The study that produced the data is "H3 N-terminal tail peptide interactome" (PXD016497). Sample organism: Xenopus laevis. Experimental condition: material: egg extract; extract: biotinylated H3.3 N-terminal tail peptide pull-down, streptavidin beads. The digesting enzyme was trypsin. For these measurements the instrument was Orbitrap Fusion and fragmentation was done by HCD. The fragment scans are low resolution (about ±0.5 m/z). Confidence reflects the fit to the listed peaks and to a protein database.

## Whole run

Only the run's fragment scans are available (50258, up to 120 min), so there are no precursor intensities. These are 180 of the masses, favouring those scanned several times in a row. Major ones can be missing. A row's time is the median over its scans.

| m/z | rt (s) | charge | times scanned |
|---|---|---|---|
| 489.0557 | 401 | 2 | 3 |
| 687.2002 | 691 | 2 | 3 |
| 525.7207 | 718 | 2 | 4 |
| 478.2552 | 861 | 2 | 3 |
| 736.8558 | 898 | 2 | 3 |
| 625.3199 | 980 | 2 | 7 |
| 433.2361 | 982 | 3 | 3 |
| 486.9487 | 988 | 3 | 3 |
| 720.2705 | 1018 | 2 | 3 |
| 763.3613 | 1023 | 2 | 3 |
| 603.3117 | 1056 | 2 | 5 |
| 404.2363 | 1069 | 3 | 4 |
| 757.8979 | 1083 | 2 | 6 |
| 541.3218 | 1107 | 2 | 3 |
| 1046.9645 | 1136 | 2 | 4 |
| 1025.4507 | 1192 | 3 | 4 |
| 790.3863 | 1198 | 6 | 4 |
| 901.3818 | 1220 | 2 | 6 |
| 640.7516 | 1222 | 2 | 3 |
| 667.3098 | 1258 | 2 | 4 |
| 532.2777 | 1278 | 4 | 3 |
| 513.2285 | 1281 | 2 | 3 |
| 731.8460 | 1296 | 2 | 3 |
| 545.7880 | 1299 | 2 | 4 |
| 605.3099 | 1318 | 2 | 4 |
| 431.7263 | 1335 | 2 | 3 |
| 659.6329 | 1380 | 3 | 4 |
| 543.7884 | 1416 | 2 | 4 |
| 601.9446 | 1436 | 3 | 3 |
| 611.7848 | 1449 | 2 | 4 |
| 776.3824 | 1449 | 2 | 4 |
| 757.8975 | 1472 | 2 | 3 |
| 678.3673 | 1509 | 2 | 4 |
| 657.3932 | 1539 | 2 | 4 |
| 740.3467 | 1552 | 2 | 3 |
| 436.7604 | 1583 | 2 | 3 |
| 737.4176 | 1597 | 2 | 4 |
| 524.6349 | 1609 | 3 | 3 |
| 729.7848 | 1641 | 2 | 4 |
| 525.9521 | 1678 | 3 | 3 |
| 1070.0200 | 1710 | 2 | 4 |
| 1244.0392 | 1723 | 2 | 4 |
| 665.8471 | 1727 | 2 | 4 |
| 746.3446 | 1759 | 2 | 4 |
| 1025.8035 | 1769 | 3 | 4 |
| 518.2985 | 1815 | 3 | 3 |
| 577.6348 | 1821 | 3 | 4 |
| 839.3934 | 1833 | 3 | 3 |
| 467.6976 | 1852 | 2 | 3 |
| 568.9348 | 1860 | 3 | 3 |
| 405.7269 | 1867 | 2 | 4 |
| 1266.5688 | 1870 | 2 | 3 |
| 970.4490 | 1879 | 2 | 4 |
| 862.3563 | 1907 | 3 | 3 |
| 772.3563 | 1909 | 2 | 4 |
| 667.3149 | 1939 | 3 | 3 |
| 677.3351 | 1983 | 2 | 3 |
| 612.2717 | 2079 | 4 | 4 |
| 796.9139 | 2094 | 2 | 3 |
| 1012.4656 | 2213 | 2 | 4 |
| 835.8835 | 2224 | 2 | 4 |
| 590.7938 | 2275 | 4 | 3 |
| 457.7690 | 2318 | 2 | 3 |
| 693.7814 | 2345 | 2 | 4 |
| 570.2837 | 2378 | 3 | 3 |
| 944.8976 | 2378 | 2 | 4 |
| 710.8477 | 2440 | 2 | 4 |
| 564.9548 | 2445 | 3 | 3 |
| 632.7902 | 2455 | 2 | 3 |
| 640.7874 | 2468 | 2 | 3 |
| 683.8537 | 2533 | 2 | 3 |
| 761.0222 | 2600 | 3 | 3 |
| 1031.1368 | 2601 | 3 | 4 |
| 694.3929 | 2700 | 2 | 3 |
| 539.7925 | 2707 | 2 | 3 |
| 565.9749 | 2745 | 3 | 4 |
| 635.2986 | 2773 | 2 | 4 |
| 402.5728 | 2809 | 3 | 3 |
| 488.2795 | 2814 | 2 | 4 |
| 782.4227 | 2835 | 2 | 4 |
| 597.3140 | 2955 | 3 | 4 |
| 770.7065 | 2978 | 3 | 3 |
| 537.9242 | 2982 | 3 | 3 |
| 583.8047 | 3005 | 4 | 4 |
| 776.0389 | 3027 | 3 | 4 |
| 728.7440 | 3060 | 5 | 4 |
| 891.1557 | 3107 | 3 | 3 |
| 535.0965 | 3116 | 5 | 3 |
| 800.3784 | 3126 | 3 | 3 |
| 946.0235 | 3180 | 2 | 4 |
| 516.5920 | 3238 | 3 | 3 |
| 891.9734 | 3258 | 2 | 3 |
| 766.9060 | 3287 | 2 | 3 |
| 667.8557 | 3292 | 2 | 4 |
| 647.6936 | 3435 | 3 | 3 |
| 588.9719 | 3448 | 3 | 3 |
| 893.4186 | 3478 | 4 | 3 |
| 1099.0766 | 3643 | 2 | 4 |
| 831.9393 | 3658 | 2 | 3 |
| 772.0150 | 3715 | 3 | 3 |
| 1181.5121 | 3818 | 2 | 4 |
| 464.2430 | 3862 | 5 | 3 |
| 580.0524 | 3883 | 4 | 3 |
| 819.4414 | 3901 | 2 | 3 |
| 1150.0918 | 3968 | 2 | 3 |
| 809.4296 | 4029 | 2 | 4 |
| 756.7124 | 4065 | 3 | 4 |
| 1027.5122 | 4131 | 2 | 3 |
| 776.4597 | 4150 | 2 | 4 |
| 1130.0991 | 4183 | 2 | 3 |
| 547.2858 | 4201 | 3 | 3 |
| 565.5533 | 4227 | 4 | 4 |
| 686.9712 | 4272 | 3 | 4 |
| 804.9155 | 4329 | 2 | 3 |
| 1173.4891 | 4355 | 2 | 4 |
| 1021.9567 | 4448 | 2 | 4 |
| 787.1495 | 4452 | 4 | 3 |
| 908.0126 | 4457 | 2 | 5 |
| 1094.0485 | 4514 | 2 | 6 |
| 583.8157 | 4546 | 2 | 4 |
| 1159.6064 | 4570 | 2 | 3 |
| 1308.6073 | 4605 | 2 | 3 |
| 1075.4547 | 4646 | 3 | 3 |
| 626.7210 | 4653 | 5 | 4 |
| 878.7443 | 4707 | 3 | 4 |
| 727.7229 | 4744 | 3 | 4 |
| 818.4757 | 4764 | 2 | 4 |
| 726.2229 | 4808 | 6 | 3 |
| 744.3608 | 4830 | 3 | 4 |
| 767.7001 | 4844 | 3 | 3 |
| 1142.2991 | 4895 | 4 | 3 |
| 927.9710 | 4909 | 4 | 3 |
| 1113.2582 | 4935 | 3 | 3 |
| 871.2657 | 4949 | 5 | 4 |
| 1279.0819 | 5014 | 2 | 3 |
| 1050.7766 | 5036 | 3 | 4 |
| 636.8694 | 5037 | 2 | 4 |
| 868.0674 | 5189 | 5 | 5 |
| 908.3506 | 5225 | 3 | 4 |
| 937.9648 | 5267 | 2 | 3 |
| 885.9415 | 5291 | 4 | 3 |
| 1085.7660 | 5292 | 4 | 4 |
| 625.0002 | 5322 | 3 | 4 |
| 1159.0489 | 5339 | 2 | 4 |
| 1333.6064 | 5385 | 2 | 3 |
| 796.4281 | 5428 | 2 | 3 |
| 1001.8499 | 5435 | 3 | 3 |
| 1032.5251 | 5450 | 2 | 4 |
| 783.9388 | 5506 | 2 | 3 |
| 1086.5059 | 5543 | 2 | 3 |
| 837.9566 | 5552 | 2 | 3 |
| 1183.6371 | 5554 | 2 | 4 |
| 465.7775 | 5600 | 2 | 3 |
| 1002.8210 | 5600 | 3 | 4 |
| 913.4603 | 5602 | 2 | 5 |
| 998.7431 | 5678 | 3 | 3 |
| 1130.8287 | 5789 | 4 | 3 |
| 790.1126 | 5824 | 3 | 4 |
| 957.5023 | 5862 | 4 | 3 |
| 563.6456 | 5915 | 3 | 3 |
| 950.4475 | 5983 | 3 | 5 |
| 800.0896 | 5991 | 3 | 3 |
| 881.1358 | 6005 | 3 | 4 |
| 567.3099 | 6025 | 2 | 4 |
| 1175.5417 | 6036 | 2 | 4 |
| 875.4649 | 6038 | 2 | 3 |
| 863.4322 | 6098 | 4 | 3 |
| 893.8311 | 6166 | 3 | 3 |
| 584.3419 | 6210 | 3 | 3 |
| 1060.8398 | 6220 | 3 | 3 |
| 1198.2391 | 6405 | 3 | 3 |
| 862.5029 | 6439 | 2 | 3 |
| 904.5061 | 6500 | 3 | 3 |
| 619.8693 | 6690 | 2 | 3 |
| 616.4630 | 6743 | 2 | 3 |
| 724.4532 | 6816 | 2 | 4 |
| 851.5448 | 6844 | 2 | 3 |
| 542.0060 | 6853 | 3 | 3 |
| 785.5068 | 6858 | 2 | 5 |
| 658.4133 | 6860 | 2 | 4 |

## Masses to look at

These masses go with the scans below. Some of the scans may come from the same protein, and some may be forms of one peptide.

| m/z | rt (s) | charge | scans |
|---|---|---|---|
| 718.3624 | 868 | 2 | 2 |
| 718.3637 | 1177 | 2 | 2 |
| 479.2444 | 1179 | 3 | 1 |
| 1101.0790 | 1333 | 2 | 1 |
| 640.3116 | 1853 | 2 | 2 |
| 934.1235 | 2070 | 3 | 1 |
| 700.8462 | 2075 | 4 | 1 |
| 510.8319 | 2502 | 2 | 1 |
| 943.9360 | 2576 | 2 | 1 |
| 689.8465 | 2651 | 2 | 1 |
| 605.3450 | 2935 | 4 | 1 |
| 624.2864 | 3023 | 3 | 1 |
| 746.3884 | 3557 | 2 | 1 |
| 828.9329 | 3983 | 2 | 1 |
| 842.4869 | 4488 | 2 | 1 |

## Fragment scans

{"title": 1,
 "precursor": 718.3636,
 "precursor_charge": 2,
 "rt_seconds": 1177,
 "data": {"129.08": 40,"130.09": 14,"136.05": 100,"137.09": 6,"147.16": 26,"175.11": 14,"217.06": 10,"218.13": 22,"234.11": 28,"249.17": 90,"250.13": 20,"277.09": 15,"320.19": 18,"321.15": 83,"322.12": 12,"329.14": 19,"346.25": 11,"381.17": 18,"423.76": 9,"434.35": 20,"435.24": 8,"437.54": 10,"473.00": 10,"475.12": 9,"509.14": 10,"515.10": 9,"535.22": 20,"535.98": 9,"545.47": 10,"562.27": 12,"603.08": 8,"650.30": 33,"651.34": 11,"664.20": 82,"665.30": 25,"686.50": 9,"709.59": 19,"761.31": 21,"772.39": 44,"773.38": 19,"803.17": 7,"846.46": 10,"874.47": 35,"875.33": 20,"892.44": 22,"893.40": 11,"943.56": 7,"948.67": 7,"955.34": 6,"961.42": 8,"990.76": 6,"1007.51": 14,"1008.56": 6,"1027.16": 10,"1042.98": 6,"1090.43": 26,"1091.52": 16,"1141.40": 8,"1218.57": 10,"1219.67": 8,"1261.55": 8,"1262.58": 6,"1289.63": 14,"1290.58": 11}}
Proposed sequence: RGFSTDPISEQAK (prob. 99%)
From: Uncharacterized protein zpy1.L isoform X1 (zpy1.L, A0A8J0USK1)
Fragment matches: 129.08 -> a(1) | 147.16 -> y(1) | 218.13 -> y(2) | 329.14 -> y(3)-17 or y(6)-18^2+ | 346.25 -> y(3) | 381.17 -> b(7)^2+ | 475.12 -> y(4) | 562.27 -> y(5) | 664.20 -> b(6) | 665.30 -> b(6) isotope | 709.59 -> precursor-18^2+ | 761.31 -> b(7) | 772.39 -> y(7) | 773.38 -> y(7) isotope | 846.46 -> a(8) | 874.47 -> b(8) | 875.33 -> b(8) isotope | 943.56 -> b(9)-18 | 961.42 -> b(9) | 1090.43 -> b(10) | 1091.52 -> b(10) isotope | 1218.57 -> b(11) | 1219.67 -> b(11) isotope | 1261.55 -> y(12)-18 or a(12) | 1289.63 -> b(12) | 1290.58 -> b(12) isotope

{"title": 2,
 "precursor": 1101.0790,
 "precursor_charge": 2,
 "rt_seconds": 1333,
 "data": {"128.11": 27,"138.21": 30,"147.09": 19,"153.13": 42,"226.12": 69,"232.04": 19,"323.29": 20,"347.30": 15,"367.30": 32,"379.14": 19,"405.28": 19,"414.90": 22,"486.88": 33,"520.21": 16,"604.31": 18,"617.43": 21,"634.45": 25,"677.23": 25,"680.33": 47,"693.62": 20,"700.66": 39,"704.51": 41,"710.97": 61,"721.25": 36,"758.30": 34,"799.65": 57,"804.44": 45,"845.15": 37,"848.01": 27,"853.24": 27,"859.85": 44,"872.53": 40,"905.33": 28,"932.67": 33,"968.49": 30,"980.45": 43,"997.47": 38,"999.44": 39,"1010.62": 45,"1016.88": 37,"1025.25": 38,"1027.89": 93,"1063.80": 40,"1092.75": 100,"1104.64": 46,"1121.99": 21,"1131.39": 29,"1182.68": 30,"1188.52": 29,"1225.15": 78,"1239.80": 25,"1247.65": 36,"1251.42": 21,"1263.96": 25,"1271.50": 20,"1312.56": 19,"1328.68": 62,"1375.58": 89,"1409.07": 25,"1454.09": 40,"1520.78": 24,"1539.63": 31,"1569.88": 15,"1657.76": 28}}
Proposed sequence: no peptide assigned

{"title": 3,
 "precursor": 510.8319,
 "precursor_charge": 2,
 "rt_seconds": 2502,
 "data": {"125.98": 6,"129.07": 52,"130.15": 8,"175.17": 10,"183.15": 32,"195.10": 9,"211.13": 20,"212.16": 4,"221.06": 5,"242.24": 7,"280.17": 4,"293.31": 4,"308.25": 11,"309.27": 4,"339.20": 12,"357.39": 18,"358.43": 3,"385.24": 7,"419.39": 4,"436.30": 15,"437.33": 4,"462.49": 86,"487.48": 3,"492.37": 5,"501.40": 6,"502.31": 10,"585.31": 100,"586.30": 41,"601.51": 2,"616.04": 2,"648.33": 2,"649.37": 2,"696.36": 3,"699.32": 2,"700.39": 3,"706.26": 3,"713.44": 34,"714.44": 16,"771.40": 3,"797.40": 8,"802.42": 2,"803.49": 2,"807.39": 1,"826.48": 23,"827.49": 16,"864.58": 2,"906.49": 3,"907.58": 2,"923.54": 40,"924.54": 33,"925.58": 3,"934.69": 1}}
Proposed sequence: PPIKPIISR (prob. 99%)
From: Uncharacterized protein zpy1.L isoform X1 (zpy1.L, A0A8J0USK1)
Fragment matches: 175.17 -> y(1) | 195.10 -> b(2) | 280.17 -> a(3) | 293.31 -> y(5)^2+ | 308.25 -> b(3) | 357.39 -> y(6)^2+ | 419.39 -> b(4)-17 | 436.30 -> b(4) | 437.33 -> b(4) isotope | 462.49 -> y(8)^2+ | 585.31 -> y(5) | 586.30 -> y(5) isotope | 696.36 -> y(6)-17 | 713.44 -> y(6) | 714.44 -> y(6) isotope | 826.48 -> y(7) | 906.49 -> y(8)-17 | 907.58 -> y(8)-17 isotope | 923.54 -> y(8)

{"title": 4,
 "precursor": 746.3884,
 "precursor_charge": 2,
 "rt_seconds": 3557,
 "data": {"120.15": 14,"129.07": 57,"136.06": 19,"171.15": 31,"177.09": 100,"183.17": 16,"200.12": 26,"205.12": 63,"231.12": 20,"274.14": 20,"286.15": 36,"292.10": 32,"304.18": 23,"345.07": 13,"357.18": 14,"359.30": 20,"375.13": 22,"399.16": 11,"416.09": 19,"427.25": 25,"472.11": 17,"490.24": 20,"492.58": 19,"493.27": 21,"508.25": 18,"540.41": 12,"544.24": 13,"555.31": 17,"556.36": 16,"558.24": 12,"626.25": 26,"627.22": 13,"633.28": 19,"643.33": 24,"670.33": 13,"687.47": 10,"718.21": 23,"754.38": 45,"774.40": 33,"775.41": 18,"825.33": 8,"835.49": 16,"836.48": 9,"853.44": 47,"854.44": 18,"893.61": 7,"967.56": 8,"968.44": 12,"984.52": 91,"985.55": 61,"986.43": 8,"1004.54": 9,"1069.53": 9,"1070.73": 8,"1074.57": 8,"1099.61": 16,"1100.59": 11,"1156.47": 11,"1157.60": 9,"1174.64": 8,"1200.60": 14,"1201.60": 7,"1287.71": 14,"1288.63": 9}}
Proposed sequence: GFSTDPISEQAKVI (prob. 99%)
From: Uncharacterized protein zpy1.L isoform X1 (zpy1.L, A0A8J0USK1)
Fragment matches: 120.15 -> imm. F | 177.09 -> a(2) | 205.12 -> b(2) | 231.12 -> y(2) | 274.14 -> b(3)-18 | 292.10 -> b(3) | 359.30 -> y(3) | 375.13 -> b(4)-18 | 490.24 -> b(5)-18 | 508.25 -> b(5) | 540.41 -> y(5)-18 | 558.24 -> y(5) | 670.33 -> y(6)-17 | 687.47 -> y(6) | 718.21 -> b(7) | 774.40 -> y(7) | 775.41 -> y(7) isotope | 967.56 -> y(9)-17 | 984.52 -> y(9) | 985.55 -> y(9) isotope | 1099.61 -> y(10) | 1100.59 -> y(10) isotope | 1200.60 -> y(11) | 1201.60 -> y(11) isotope | 1287.71 -> y(12) | 1288.63 -> y(12) isotope

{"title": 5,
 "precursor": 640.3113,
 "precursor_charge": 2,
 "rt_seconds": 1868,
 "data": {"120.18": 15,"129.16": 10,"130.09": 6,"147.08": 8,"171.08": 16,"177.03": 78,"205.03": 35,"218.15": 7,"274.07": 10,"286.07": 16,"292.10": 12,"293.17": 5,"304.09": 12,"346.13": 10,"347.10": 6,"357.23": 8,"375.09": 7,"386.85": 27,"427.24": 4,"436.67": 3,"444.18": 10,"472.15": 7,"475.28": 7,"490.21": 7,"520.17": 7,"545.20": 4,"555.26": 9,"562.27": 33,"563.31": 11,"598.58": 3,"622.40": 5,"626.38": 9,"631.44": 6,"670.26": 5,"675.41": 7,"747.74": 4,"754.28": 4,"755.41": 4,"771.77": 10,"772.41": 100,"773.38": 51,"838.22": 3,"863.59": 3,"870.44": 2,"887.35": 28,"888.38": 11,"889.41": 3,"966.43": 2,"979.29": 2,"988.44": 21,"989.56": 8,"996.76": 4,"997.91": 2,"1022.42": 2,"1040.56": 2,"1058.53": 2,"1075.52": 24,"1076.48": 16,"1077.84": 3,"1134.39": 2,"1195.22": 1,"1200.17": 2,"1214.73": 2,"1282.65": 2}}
Relative to scan 1, the neutral mass is about 156.10 Da lighter. Recurring here: that scan's y(1), y(2), y(3), y(4), y(5) and y(7).
Proposed sequence: GFSTDPISEQAK (prob. 99%)
From: Uncharacterized protein zpy1.L isoform X1 (zpy1.L, A0A8J0USK1)
Fragment matches: 120.18 -> imm. F | 129.16 -> y(1)-18 | 147.08 -> y(1) | 177.03 -> a(2) | 205.03 -> b(2) | 218.15 -> y(2) | 274.07 -> b(3)-18 | 292.10 -> b(3) | 346.13 -> y(3) | 375.09 -> b(4)-18 | 386.85 -> y(7)^2+ | 444.18 -> y(8)^2+ | 475.28 -> y(4) | 490.21 -> b(5)-18 | 545.20 -> y(5)-17 | 562.27 -> y(5) | 563.31 -> y(5) isotope | 631.44 -> precursor-18^2+ | 675.41 -> y(6) | 754.28 -> y(7)-18 | 772.41 -> y(7) | 773.38 -> y(7) isotope | 870.44 -> y(8)-17 | 887.35 -> y(8) | 888.38 -> y(8) isotope | 988.44 -> y(9) | 989.56 -> y(9) isotope | 1058.53 -> y(10)-17 | 1075.52 -> y(10) | 1076.48 -> y(10) isotope

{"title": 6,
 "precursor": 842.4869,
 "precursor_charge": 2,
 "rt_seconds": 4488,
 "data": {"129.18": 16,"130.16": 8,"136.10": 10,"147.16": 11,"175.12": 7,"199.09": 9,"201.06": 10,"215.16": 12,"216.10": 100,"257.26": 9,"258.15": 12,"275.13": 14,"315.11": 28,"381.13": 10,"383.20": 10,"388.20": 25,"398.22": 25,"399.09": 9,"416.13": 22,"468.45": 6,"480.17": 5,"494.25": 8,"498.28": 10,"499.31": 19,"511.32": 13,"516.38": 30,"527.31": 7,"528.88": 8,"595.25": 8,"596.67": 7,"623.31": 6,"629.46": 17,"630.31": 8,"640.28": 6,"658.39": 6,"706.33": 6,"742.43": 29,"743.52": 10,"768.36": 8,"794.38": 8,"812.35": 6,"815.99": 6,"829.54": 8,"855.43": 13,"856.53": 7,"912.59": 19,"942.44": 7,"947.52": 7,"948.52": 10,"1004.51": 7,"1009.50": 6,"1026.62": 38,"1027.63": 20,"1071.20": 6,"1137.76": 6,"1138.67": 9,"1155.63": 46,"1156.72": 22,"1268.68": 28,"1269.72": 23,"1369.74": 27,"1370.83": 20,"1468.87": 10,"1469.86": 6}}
Proposed sequence: TNVTLENGILIQLQK (prob. 99%)
From: MGC82636 protein (MGC82636, Q6GPT0)
Fragment matches: 147.16 -> y(1) | 199.09 -> b(2)-17 | 216.10 -> b(2) | 258.15 -> y(2)-17 | 275.13 -> y(2) | 315.11 -> b(3) | 388.20 -> y(3) | 398.22 -> b(4)-18 | 416.13 -> b(4) | 498.28 -> y(4)-18 | 499.31 -> y(4)-17 | 511.32 -> b(5)-18 | 516.38 -> y(4) | 629.46 -> y(5) | 640.28 -> b(6)-18 | 658.39 -> b(6) | 742.43 -> y(6) | 743.52 -> y(6) isotope | 812.35 -> b(8)-17 | 829.54 -> b(8) | 855.43 -> y(7) | 856.53 -> y(7) isotope | 912.59 -> y(8) | 942.44 -> b(9) | 1009.50 -> y(9)-17 | 1026.62 -> y(9) | 1027.63 -> y(9) isotope | 1137.76 -> y(10)-18 | 1138.67 -> y(10)-17 | 1155.63 -> y(10) | 1156.72 -> y(10) isotope | 1268.68 -> y(11) | 1269.72 -> y(11) isotope | 1369.74 -> y(12) | 1370.83 -> y(12) isotope | 1468.87 -> y(13) | 1469.86 -> y(13) isotope

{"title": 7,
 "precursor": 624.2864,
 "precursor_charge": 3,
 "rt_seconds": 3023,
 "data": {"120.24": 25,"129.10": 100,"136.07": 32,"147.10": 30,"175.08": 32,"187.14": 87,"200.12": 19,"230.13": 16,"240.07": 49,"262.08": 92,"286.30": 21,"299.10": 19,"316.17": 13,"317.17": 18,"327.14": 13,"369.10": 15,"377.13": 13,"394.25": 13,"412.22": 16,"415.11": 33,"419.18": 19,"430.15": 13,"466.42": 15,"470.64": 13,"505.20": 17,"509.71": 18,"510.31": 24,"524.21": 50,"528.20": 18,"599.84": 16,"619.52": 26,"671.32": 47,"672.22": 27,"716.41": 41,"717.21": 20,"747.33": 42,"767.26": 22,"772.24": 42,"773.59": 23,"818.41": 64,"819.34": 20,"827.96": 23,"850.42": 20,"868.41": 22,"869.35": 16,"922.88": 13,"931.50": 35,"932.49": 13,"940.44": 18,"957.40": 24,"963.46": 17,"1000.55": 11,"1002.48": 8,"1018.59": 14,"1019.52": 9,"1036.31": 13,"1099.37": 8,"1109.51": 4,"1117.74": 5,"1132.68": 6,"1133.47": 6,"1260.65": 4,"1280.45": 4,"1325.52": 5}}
Proposed sequence: EKPSDDLEANTFFDSR (prob. 99%)
From: U4/U6 small nuclear ribonucleoprotein Prp3 (prpf3.S, A0A8J1LLJ6)
Fragment matches: 175.08 -> y(1) | 230.13 -> a(2) | 240.07 -> b(2)-18 | 262.08 -> y(2) | 327.14 -> a(3) | 377.13 -> y(3) | 524.21 -> y(4) | 671.32 -> y(5) | 767.26 -> b(7)-18 | 772.24 -> y(6) | 868.41 -> y(7)-18 | 957.40 -> y(8) | 1099.37 -> b(10)

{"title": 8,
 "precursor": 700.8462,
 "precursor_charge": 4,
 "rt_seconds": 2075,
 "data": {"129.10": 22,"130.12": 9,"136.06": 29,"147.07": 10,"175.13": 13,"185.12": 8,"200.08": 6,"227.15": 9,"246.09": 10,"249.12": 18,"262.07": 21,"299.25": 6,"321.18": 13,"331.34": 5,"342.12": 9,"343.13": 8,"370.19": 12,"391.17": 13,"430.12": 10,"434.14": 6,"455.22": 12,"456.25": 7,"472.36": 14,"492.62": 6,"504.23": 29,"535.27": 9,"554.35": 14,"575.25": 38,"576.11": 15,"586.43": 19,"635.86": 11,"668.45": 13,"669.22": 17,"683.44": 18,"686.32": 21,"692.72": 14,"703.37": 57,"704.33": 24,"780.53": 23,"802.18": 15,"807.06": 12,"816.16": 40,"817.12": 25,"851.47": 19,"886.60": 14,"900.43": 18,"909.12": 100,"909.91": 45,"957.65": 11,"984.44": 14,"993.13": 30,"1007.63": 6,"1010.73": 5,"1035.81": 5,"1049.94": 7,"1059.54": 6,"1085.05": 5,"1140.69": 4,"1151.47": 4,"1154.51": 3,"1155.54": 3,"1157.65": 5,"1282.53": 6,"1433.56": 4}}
Proposed sequence: LANVHQATSENHEQAADPAIQALESR (prob. 99%)
From: Aminoacyl tRNA synthase complex-interacting multifunctional protein 2 (aimp2.L, Q7ZYD7)
Fragment matches: 175.13 -> y(1) | 185.12 -> b(2) | 262.07 -> y(2) | 299.25 -> b(3) | 370.19 -> a(4) | 391.17 -> y(3) | 492.62 -> y(9)^2+ | 504.23 -> y(4) | 535.27 -> b(5) | 575.25 -> y(5) | 576.11 -> y(5) isotope | 686.32 -> y(6)-17 | 703.37 -> y(6) | 704.33 -> y(6) isotope | 780.53 -> b(14)^2+ | 807.06 -> b(15)-18^2+ | 816.16 -> b(15)^2+ | 851.47 -> b(16)^2+ | 909.12 -> b(17)^2+ | 957.65 -> b(18)^2+ | 984.44 -> y(9) | 993.13 -> b(19)^2+ | 1049.94 -> b(20)^2+

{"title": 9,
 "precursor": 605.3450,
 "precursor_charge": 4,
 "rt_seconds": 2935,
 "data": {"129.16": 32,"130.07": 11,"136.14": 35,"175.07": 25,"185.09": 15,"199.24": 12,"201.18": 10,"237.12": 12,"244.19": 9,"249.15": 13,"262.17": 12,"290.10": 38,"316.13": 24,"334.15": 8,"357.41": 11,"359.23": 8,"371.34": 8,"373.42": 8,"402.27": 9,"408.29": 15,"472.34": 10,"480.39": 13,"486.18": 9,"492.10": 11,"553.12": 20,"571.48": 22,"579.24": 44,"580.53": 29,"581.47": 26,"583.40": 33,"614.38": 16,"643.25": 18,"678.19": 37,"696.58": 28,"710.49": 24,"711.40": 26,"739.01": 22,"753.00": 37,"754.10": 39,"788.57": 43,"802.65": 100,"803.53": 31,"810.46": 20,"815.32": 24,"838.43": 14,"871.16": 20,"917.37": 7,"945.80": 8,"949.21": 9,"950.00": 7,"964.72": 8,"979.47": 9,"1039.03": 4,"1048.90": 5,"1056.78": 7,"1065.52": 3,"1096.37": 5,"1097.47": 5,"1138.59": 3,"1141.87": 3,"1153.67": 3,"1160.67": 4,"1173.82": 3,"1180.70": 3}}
Proposed sequence: GTGVVTRRPLILQLVHVSSDDR (prob. 99%)
From: Dynamin-1-like protein (dnm1l.L, A0A8J1MGP2)
Fragment matches: 175.07 -> y(1) | 290.10 -> y(2) | 408.29 -> y(7)^2+ | 492.10 -> y(4) | 579.24 -> y(5) | 583.40 -> y(15)^3+ | 678.19 -> y(6) | 696.58 -> b(13)^2+ | 710.49 -> b(20)^3+ | 739.01 -> y(13)-18^2+ | 753.00 -> b(14)^2+ | 754.10 -> y(20)^3+ | 802.65 -> b(15)^2+ | 810.46 -> b(8)-17 | 815.32 -> y(7) | 871.16 -> b(16)^2+ | 1138.59 -> y(10)-17

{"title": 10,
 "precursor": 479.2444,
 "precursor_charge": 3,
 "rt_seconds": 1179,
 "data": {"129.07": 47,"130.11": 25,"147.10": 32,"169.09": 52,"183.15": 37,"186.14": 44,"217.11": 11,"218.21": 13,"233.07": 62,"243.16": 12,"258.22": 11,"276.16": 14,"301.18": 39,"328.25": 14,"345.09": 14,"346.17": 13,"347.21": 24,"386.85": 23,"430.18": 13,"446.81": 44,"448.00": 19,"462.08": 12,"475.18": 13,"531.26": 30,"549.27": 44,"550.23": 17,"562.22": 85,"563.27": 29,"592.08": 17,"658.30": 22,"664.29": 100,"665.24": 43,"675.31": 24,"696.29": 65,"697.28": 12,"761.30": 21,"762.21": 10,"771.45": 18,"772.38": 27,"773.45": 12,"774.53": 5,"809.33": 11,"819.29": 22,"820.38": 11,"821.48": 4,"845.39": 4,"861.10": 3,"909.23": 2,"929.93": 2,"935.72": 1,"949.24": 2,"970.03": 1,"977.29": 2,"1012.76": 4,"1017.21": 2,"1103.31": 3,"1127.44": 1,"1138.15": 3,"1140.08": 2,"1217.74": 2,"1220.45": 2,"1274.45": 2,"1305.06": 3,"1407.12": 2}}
The same neutral mass as scan 1, at another charge and at about the same time. The peaks in common include that scan's b(6), b(7), y(1), y(2), y(3), y(4), y(5) and y(7).
Proposed sequence: RGFSTDPISEQAK (prob. 99%)
From: Uncharacterized protein zpy1.L isoform X1 (zpy1.L, A0A8J0USK1)
Fragment matches: 129.07 -> a(1) or y(1)-18 | 147.10 -> y(1) | 186.14 -> a(2) | 218.21 -> y(2) | 328.25 -> y(3)-18 | 346.17 -> y(3) | 386.85 -> y(7)^2+ | 430.18 -> b(4)-18 | 475.18 -> y(4) | 531.26 -> b(5)-18 | 549.27 -> b(5) | 550.23 -> b(5) isotope | 562.22 -> y(5) | 563.27 -> y(5) isotope | 658.30 -> y(6)-17 | 664.29 -> b(6) | 665.24 -> b(6) isotope | 675.31 -> y(6) | 761.30 -> b(7) | 762.21 -> b(7) isotope | 772.38 -> y(7) | 773.45 -> y(7) isotope

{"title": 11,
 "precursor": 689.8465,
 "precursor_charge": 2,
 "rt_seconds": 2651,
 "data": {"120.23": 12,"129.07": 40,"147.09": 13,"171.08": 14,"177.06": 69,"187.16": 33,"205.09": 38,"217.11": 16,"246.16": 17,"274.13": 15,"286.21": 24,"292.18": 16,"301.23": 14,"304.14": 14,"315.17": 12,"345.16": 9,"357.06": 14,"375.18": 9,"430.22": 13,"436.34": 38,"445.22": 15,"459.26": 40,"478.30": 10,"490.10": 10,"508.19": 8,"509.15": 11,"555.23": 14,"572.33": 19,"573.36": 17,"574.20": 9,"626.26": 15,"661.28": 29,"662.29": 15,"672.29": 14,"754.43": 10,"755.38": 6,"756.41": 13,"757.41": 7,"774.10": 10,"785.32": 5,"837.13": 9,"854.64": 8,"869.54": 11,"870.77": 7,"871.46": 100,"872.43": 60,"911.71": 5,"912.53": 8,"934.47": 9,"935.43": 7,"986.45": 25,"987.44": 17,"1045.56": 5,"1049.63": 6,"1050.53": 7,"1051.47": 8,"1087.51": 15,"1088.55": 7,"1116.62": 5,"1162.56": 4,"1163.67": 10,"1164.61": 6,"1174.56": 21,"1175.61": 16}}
Relative to scan 5, the neutral mass is about 99.07 Da heavier. Shared peaks include scan 5's b(2) and b(3). Shifted by that mass, divided by the ion's charge: scan 5's y(1) to 246.16 (y(2) here), y(3) to 445.22 (y(4) here), y(5) to 661.28 (y(6) here), y(7) to 871.46 (y(8) here), y(7)^2+ to 436.34 (y(8)^2+ here).
Proposed sequence: GFSTDPISEQAKV (prob. 99%)
From: Uncharacterized protein zpy1.L isoform X1 (zpy1.L, A0A8J0USK1)
Fragment matches: 177.06 -> a(2) | 187.16 -> b(2)-18 | 205.09 -> b(2) | 246.16 -> y(2) | 274.13 -> b(3)-18 | 292.18 -> b(3) | 375.18 -> b(4)-18 | 436.34 -> y(8)^2+ | 445.22 -> y(4) | 490.10 -> b(5)-18 | 508.19 -> b(5) | 661.28 -> y(6) | 662.29 -> y(6) isotope | 756.41 -> y(7)-18 | 871.46 -> y(8) | 872.43 -> y(8) isotope | 934.47 -> b(9) | 986.45 -> y(9) | 987.44 -> y(9) isotope | 1045.56 -> b(10)-17 | 1087.51 -> y(10) | 1088.55 -> y(10) isotope | 1174.56 -> y(11) | 1175.61 -> y(11) isotope

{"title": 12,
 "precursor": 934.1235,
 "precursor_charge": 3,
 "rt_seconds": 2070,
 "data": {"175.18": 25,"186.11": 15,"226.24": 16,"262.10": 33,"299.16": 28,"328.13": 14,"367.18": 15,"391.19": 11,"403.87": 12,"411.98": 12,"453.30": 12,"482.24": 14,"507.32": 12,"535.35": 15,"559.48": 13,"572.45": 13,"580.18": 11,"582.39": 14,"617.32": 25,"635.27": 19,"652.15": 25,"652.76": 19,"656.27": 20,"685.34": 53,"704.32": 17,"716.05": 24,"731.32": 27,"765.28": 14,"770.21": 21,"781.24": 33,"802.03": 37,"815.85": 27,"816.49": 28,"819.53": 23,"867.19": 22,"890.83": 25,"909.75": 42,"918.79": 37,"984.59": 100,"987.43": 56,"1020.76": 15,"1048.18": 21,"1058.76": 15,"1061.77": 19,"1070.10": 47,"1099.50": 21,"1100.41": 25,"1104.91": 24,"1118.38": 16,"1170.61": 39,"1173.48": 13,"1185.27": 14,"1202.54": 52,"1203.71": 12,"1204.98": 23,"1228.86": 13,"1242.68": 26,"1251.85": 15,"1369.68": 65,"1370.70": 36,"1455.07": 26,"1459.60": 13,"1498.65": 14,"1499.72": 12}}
Same neutral mass as scan 8, at another charge and at about the same time. Shared peaks include that scan's b(3), b(5), b(15)^2+, y(1), y(2), y(3) and y(9).
Proposed sequence: LANVHQATSENHEQAADPAIQALESR (prob. 90%)
From: Aminoacyl tRNA synthase complex-interacting multifunctional protein 2 (aimp2.L, Q7ZYD7)
Fragment matches: 175.18 -> y(1) | 262.10 -> y(2) | 299.16 -> b(3) | 391.19 -> y(3) | 507.32 -> a(5) | 535.35 -> b(5) | 685.34 -> y(13)^2+ | 802.03 -> y(22)^3+ | 815.85 -> b(15)^2+ | 816.49 -> y(7) | 984.59 -> y(9) | 1099.50 -> y(10) | 1170.61 -> y(11) | 1202.54 -> y(22)^2+ | 1242.68 -> y(23)-18^2+ | 1251.85 -> y(23)^2+ | 1369.68 -> y(13) | 1370.70 -> y(13) isotope | 1498.65 -> y(14) | 1499.72 -> y(14) isotope

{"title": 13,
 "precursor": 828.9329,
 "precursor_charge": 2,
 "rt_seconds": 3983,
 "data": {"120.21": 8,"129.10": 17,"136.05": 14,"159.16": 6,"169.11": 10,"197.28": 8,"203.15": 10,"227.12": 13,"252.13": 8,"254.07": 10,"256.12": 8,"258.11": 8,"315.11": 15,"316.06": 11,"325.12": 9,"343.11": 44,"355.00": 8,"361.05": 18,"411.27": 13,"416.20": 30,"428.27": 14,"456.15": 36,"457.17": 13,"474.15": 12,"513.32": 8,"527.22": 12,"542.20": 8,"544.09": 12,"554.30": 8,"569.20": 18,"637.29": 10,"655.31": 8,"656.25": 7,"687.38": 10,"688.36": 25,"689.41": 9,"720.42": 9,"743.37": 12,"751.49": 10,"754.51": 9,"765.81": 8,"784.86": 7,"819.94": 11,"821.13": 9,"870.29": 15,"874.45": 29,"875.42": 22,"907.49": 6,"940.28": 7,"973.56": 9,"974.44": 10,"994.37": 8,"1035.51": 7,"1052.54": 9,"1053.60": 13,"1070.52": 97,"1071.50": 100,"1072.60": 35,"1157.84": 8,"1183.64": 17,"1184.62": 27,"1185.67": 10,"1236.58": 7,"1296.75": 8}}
Proposed sequence: SDGTILPVWGSQPTAK (prob. 99%)
From: Disks large-associated protein 5 isoform X1 (dlgap5.S, A0A8J0TQ27)
Fragment matches: 129.10 -> y(1)-18 | 159.16 -> imm. W | 203.15 -> b(2) | 343.11 -> b(4)-18 | 361.05 -> b(4) | 416.20 -> y(4) | 456.15 -> b(5)-18 | 457.17 -> b(5)-18 isotope | 474.15 -> b(5) | 527.22 -> y(5)-17 | 569.20 -> b(6)-18 | 688.36 -> y(7) | 689.41 -> y(7) isotope | 819.94 -> precursor-18^2+ | 874.45 -> y(8) | 973.56 -> y(9) | 1052.54 -> y(10)-18 | 1070.52 -> y(10) | 1183.64 -> y(11) | 1296.75 -> y(12)

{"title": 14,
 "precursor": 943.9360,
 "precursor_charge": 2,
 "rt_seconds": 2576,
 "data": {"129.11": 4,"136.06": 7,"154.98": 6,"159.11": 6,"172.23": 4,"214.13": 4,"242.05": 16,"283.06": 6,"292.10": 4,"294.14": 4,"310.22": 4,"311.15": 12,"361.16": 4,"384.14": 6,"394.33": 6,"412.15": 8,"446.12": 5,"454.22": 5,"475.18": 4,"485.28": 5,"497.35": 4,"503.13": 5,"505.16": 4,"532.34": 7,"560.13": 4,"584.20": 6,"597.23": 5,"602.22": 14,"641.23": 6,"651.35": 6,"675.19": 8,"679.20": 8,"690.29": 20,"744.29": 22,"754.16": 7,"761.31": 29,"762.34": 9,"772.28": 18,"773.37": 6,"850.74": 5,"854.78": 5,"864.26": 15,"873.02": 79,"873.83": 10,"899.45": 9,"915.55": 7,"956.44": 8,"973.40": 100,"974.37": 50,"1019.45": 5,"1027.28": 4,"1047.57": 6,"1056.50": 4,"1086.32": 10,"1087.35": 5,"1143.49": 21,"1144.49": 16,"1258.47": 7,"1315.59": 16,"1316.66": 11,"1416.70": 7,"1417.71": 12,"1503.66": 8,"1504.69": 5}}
Proposed sequence: AAPGSSTGDGLPDAGTGNWR (prob. 99%)
From: Dynamin-1-like protein (dnm1l.L, A0A8J1MGP2)
Fragment matches: 159.11 -> imm. W | 361.16 -> y(2) | 384.14 -> b(5) | 475.18 -> y(3) | 532.34 -> y(4) | 690.29 -> y(6) | 744.29 -> b(9) | 761.31 -> y(7) | 762.34 -> y(7) isotope | 873.02 -> y(18)^2+ | 899.45 -> y(19)-18^2+ | 956.44 -> y(9)-17 | 973.40 -> y(9) | 974.37 -> y(9) isotope | 1086.32 -> y(10) | 1087.35 -> y(10) isotope | 1143.49 -> y(11) | 1144.49 -> y(11) isotope | 1258.47 -> y(12) | 1315.59 -> y(13) | 1316.66 -> y(13) isotope | 1416.70 -> y(14) | 1503.66 -> y(15) | 1504.69 -> y(15) isotope

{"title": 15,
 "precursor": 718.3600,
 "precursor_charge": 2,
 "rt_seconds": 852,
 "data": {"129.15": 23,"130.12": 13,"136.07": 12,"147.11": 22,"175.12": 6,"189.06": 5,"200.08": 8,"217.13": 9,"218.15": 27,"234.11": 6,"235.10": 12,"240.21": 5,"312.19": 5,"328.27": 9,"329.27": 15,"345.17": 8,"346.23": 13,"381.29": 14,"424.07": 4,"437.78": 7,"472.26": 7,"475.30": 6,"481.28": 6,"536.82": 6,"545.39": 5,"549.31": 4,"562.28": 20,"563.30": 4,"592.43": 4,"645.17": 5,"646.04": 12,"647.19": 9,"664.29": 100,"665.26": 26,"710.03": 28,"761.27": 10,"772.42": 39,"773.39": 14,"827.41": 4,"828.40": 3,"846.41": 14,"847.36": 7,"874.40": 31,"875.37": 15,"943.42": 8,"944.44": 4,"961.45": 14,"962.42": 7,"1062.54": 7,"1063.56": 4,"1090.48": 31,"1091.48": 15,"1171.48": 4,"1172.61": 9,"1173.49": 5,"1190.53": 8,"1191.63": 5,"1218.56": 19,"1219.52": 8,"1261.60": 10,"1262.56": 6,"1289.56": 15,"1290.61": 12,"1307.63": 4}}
The same neutral mass as scan 10, at another charge, but 5 min earlier. Recurring here: scan 10's b(6), b(7), y(1), y(2), y(3), y(4), y(5) and y(7).
Proposed sequence: RGFSTDPISEQAK (prob. 99%)
From: Uncharacterized protein zpy1.L isoform X1 (zpy1.L, A0A8J0USK1)
Fragment matches: 129.15 -> a(1) | 147.11 -> y(1) | 200.08 -> y(2)-18 | 218.15 -> y(2) | 328.27 -> y(3)-18 | 329.27 -> y(3)-17 or y(6)-18^2+ | 346.23 -> y(3) | 381.29 -> b(7)^2+ | 437.78 -> b(8)^2+ | 475.30 -> y(4) | 481.28 -> b(9)^2+ | 545.39 -> y(5)-17 | 549.31 -> b(5) | 562.28 -> y(5) | 563.30 -> y(5) isotope | 664.29 -> b(6) | 665.26 -> b(6) isotope | 761.27 -> b(7) | 772.42 -> y(7) | 773.39 -> y(7) isotope | 846.41 -> a(8) | 874.40 -> b(8) | 875.37 -> b(8) isotope | 943.42 -> b(9)-18 | 961.45 -> b(9) | 962.42 -> b(9) isotope | 1062.54 -> a(10) | 1090.48 -> b(10) | 1091.48 -> b(10) isotope | 1190.53 -> a(11) | 1218.56 -> b(11) | 1219.52 -> b(11) isotope | 1261.60 -> y(12)-18 or a(12) | 1289.56 -> b(12) | 1290.61 -> b(12) isotope

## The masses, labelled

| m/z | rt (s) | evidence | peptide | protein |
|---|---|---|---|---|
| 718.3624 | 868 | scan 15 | RGFSTDPISEQAK | zpy1.L |
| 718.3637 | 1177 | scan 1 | RGFSTDPISEQAK | zpy1.L |
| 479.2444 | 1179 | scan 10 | RGFSTDPISEQAK | zpy1.L |
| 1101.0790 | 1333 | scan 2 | unknown | - |
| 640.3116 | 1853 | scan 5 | GFSTDPISEQAK | zpy1.L |
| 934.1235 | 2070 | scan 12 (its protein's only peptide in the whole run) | LANVHQATSENHEQAADPAIQALESR | aimp2.L (rests on one peptide) |
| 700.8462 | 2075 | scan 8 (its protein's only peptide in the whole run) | LANVHQATSENHEQAADPAIQALESR | aimp2.L (rests on one peptide) |
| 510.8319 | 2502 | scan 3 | PPIKPIISR | zpy1.L |
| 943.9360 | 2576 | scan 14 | AAPGSSTGDGLPDAGTGNWR | dnm1l.L |
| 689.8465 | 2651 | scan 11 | GFSTDPISEQAKV | zpy1.L |
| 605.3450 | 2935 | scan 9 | GTGVVTRRPLILQLVHVSSDDR | dnm1l.L |
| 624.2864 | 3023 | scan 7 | EKPSDDLEANTFFDSR | prpf3.S |
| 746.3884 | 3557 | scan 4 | GFSTDPISEQAKVI | zpy1.L |
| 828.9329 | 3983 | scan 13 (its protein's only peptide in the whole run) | SDGTILPVWGSQPTAK | dlgap5.S (rests on one peptide) |
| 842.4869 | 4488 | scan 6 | TNVTLENGILIQLQK | MGC82636 protein (Q6GPT0) |

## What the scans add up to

- Scans 1, 3, 4, 5, 10, 11 and 15: 5 peptides of Uncharacterized protein zpy1.L isoform X1 (zpy1.L, A0A8J0USK1). These scans cover residues 682-690 and 722-736 of its 947 residues.
- Scans 9 and 14: 2 peptides of Dynamin-1-like protein (dnm1l.L, A0A8J1MGP2). These scans cover residues 54-75 and 570-589 of its 734 residues.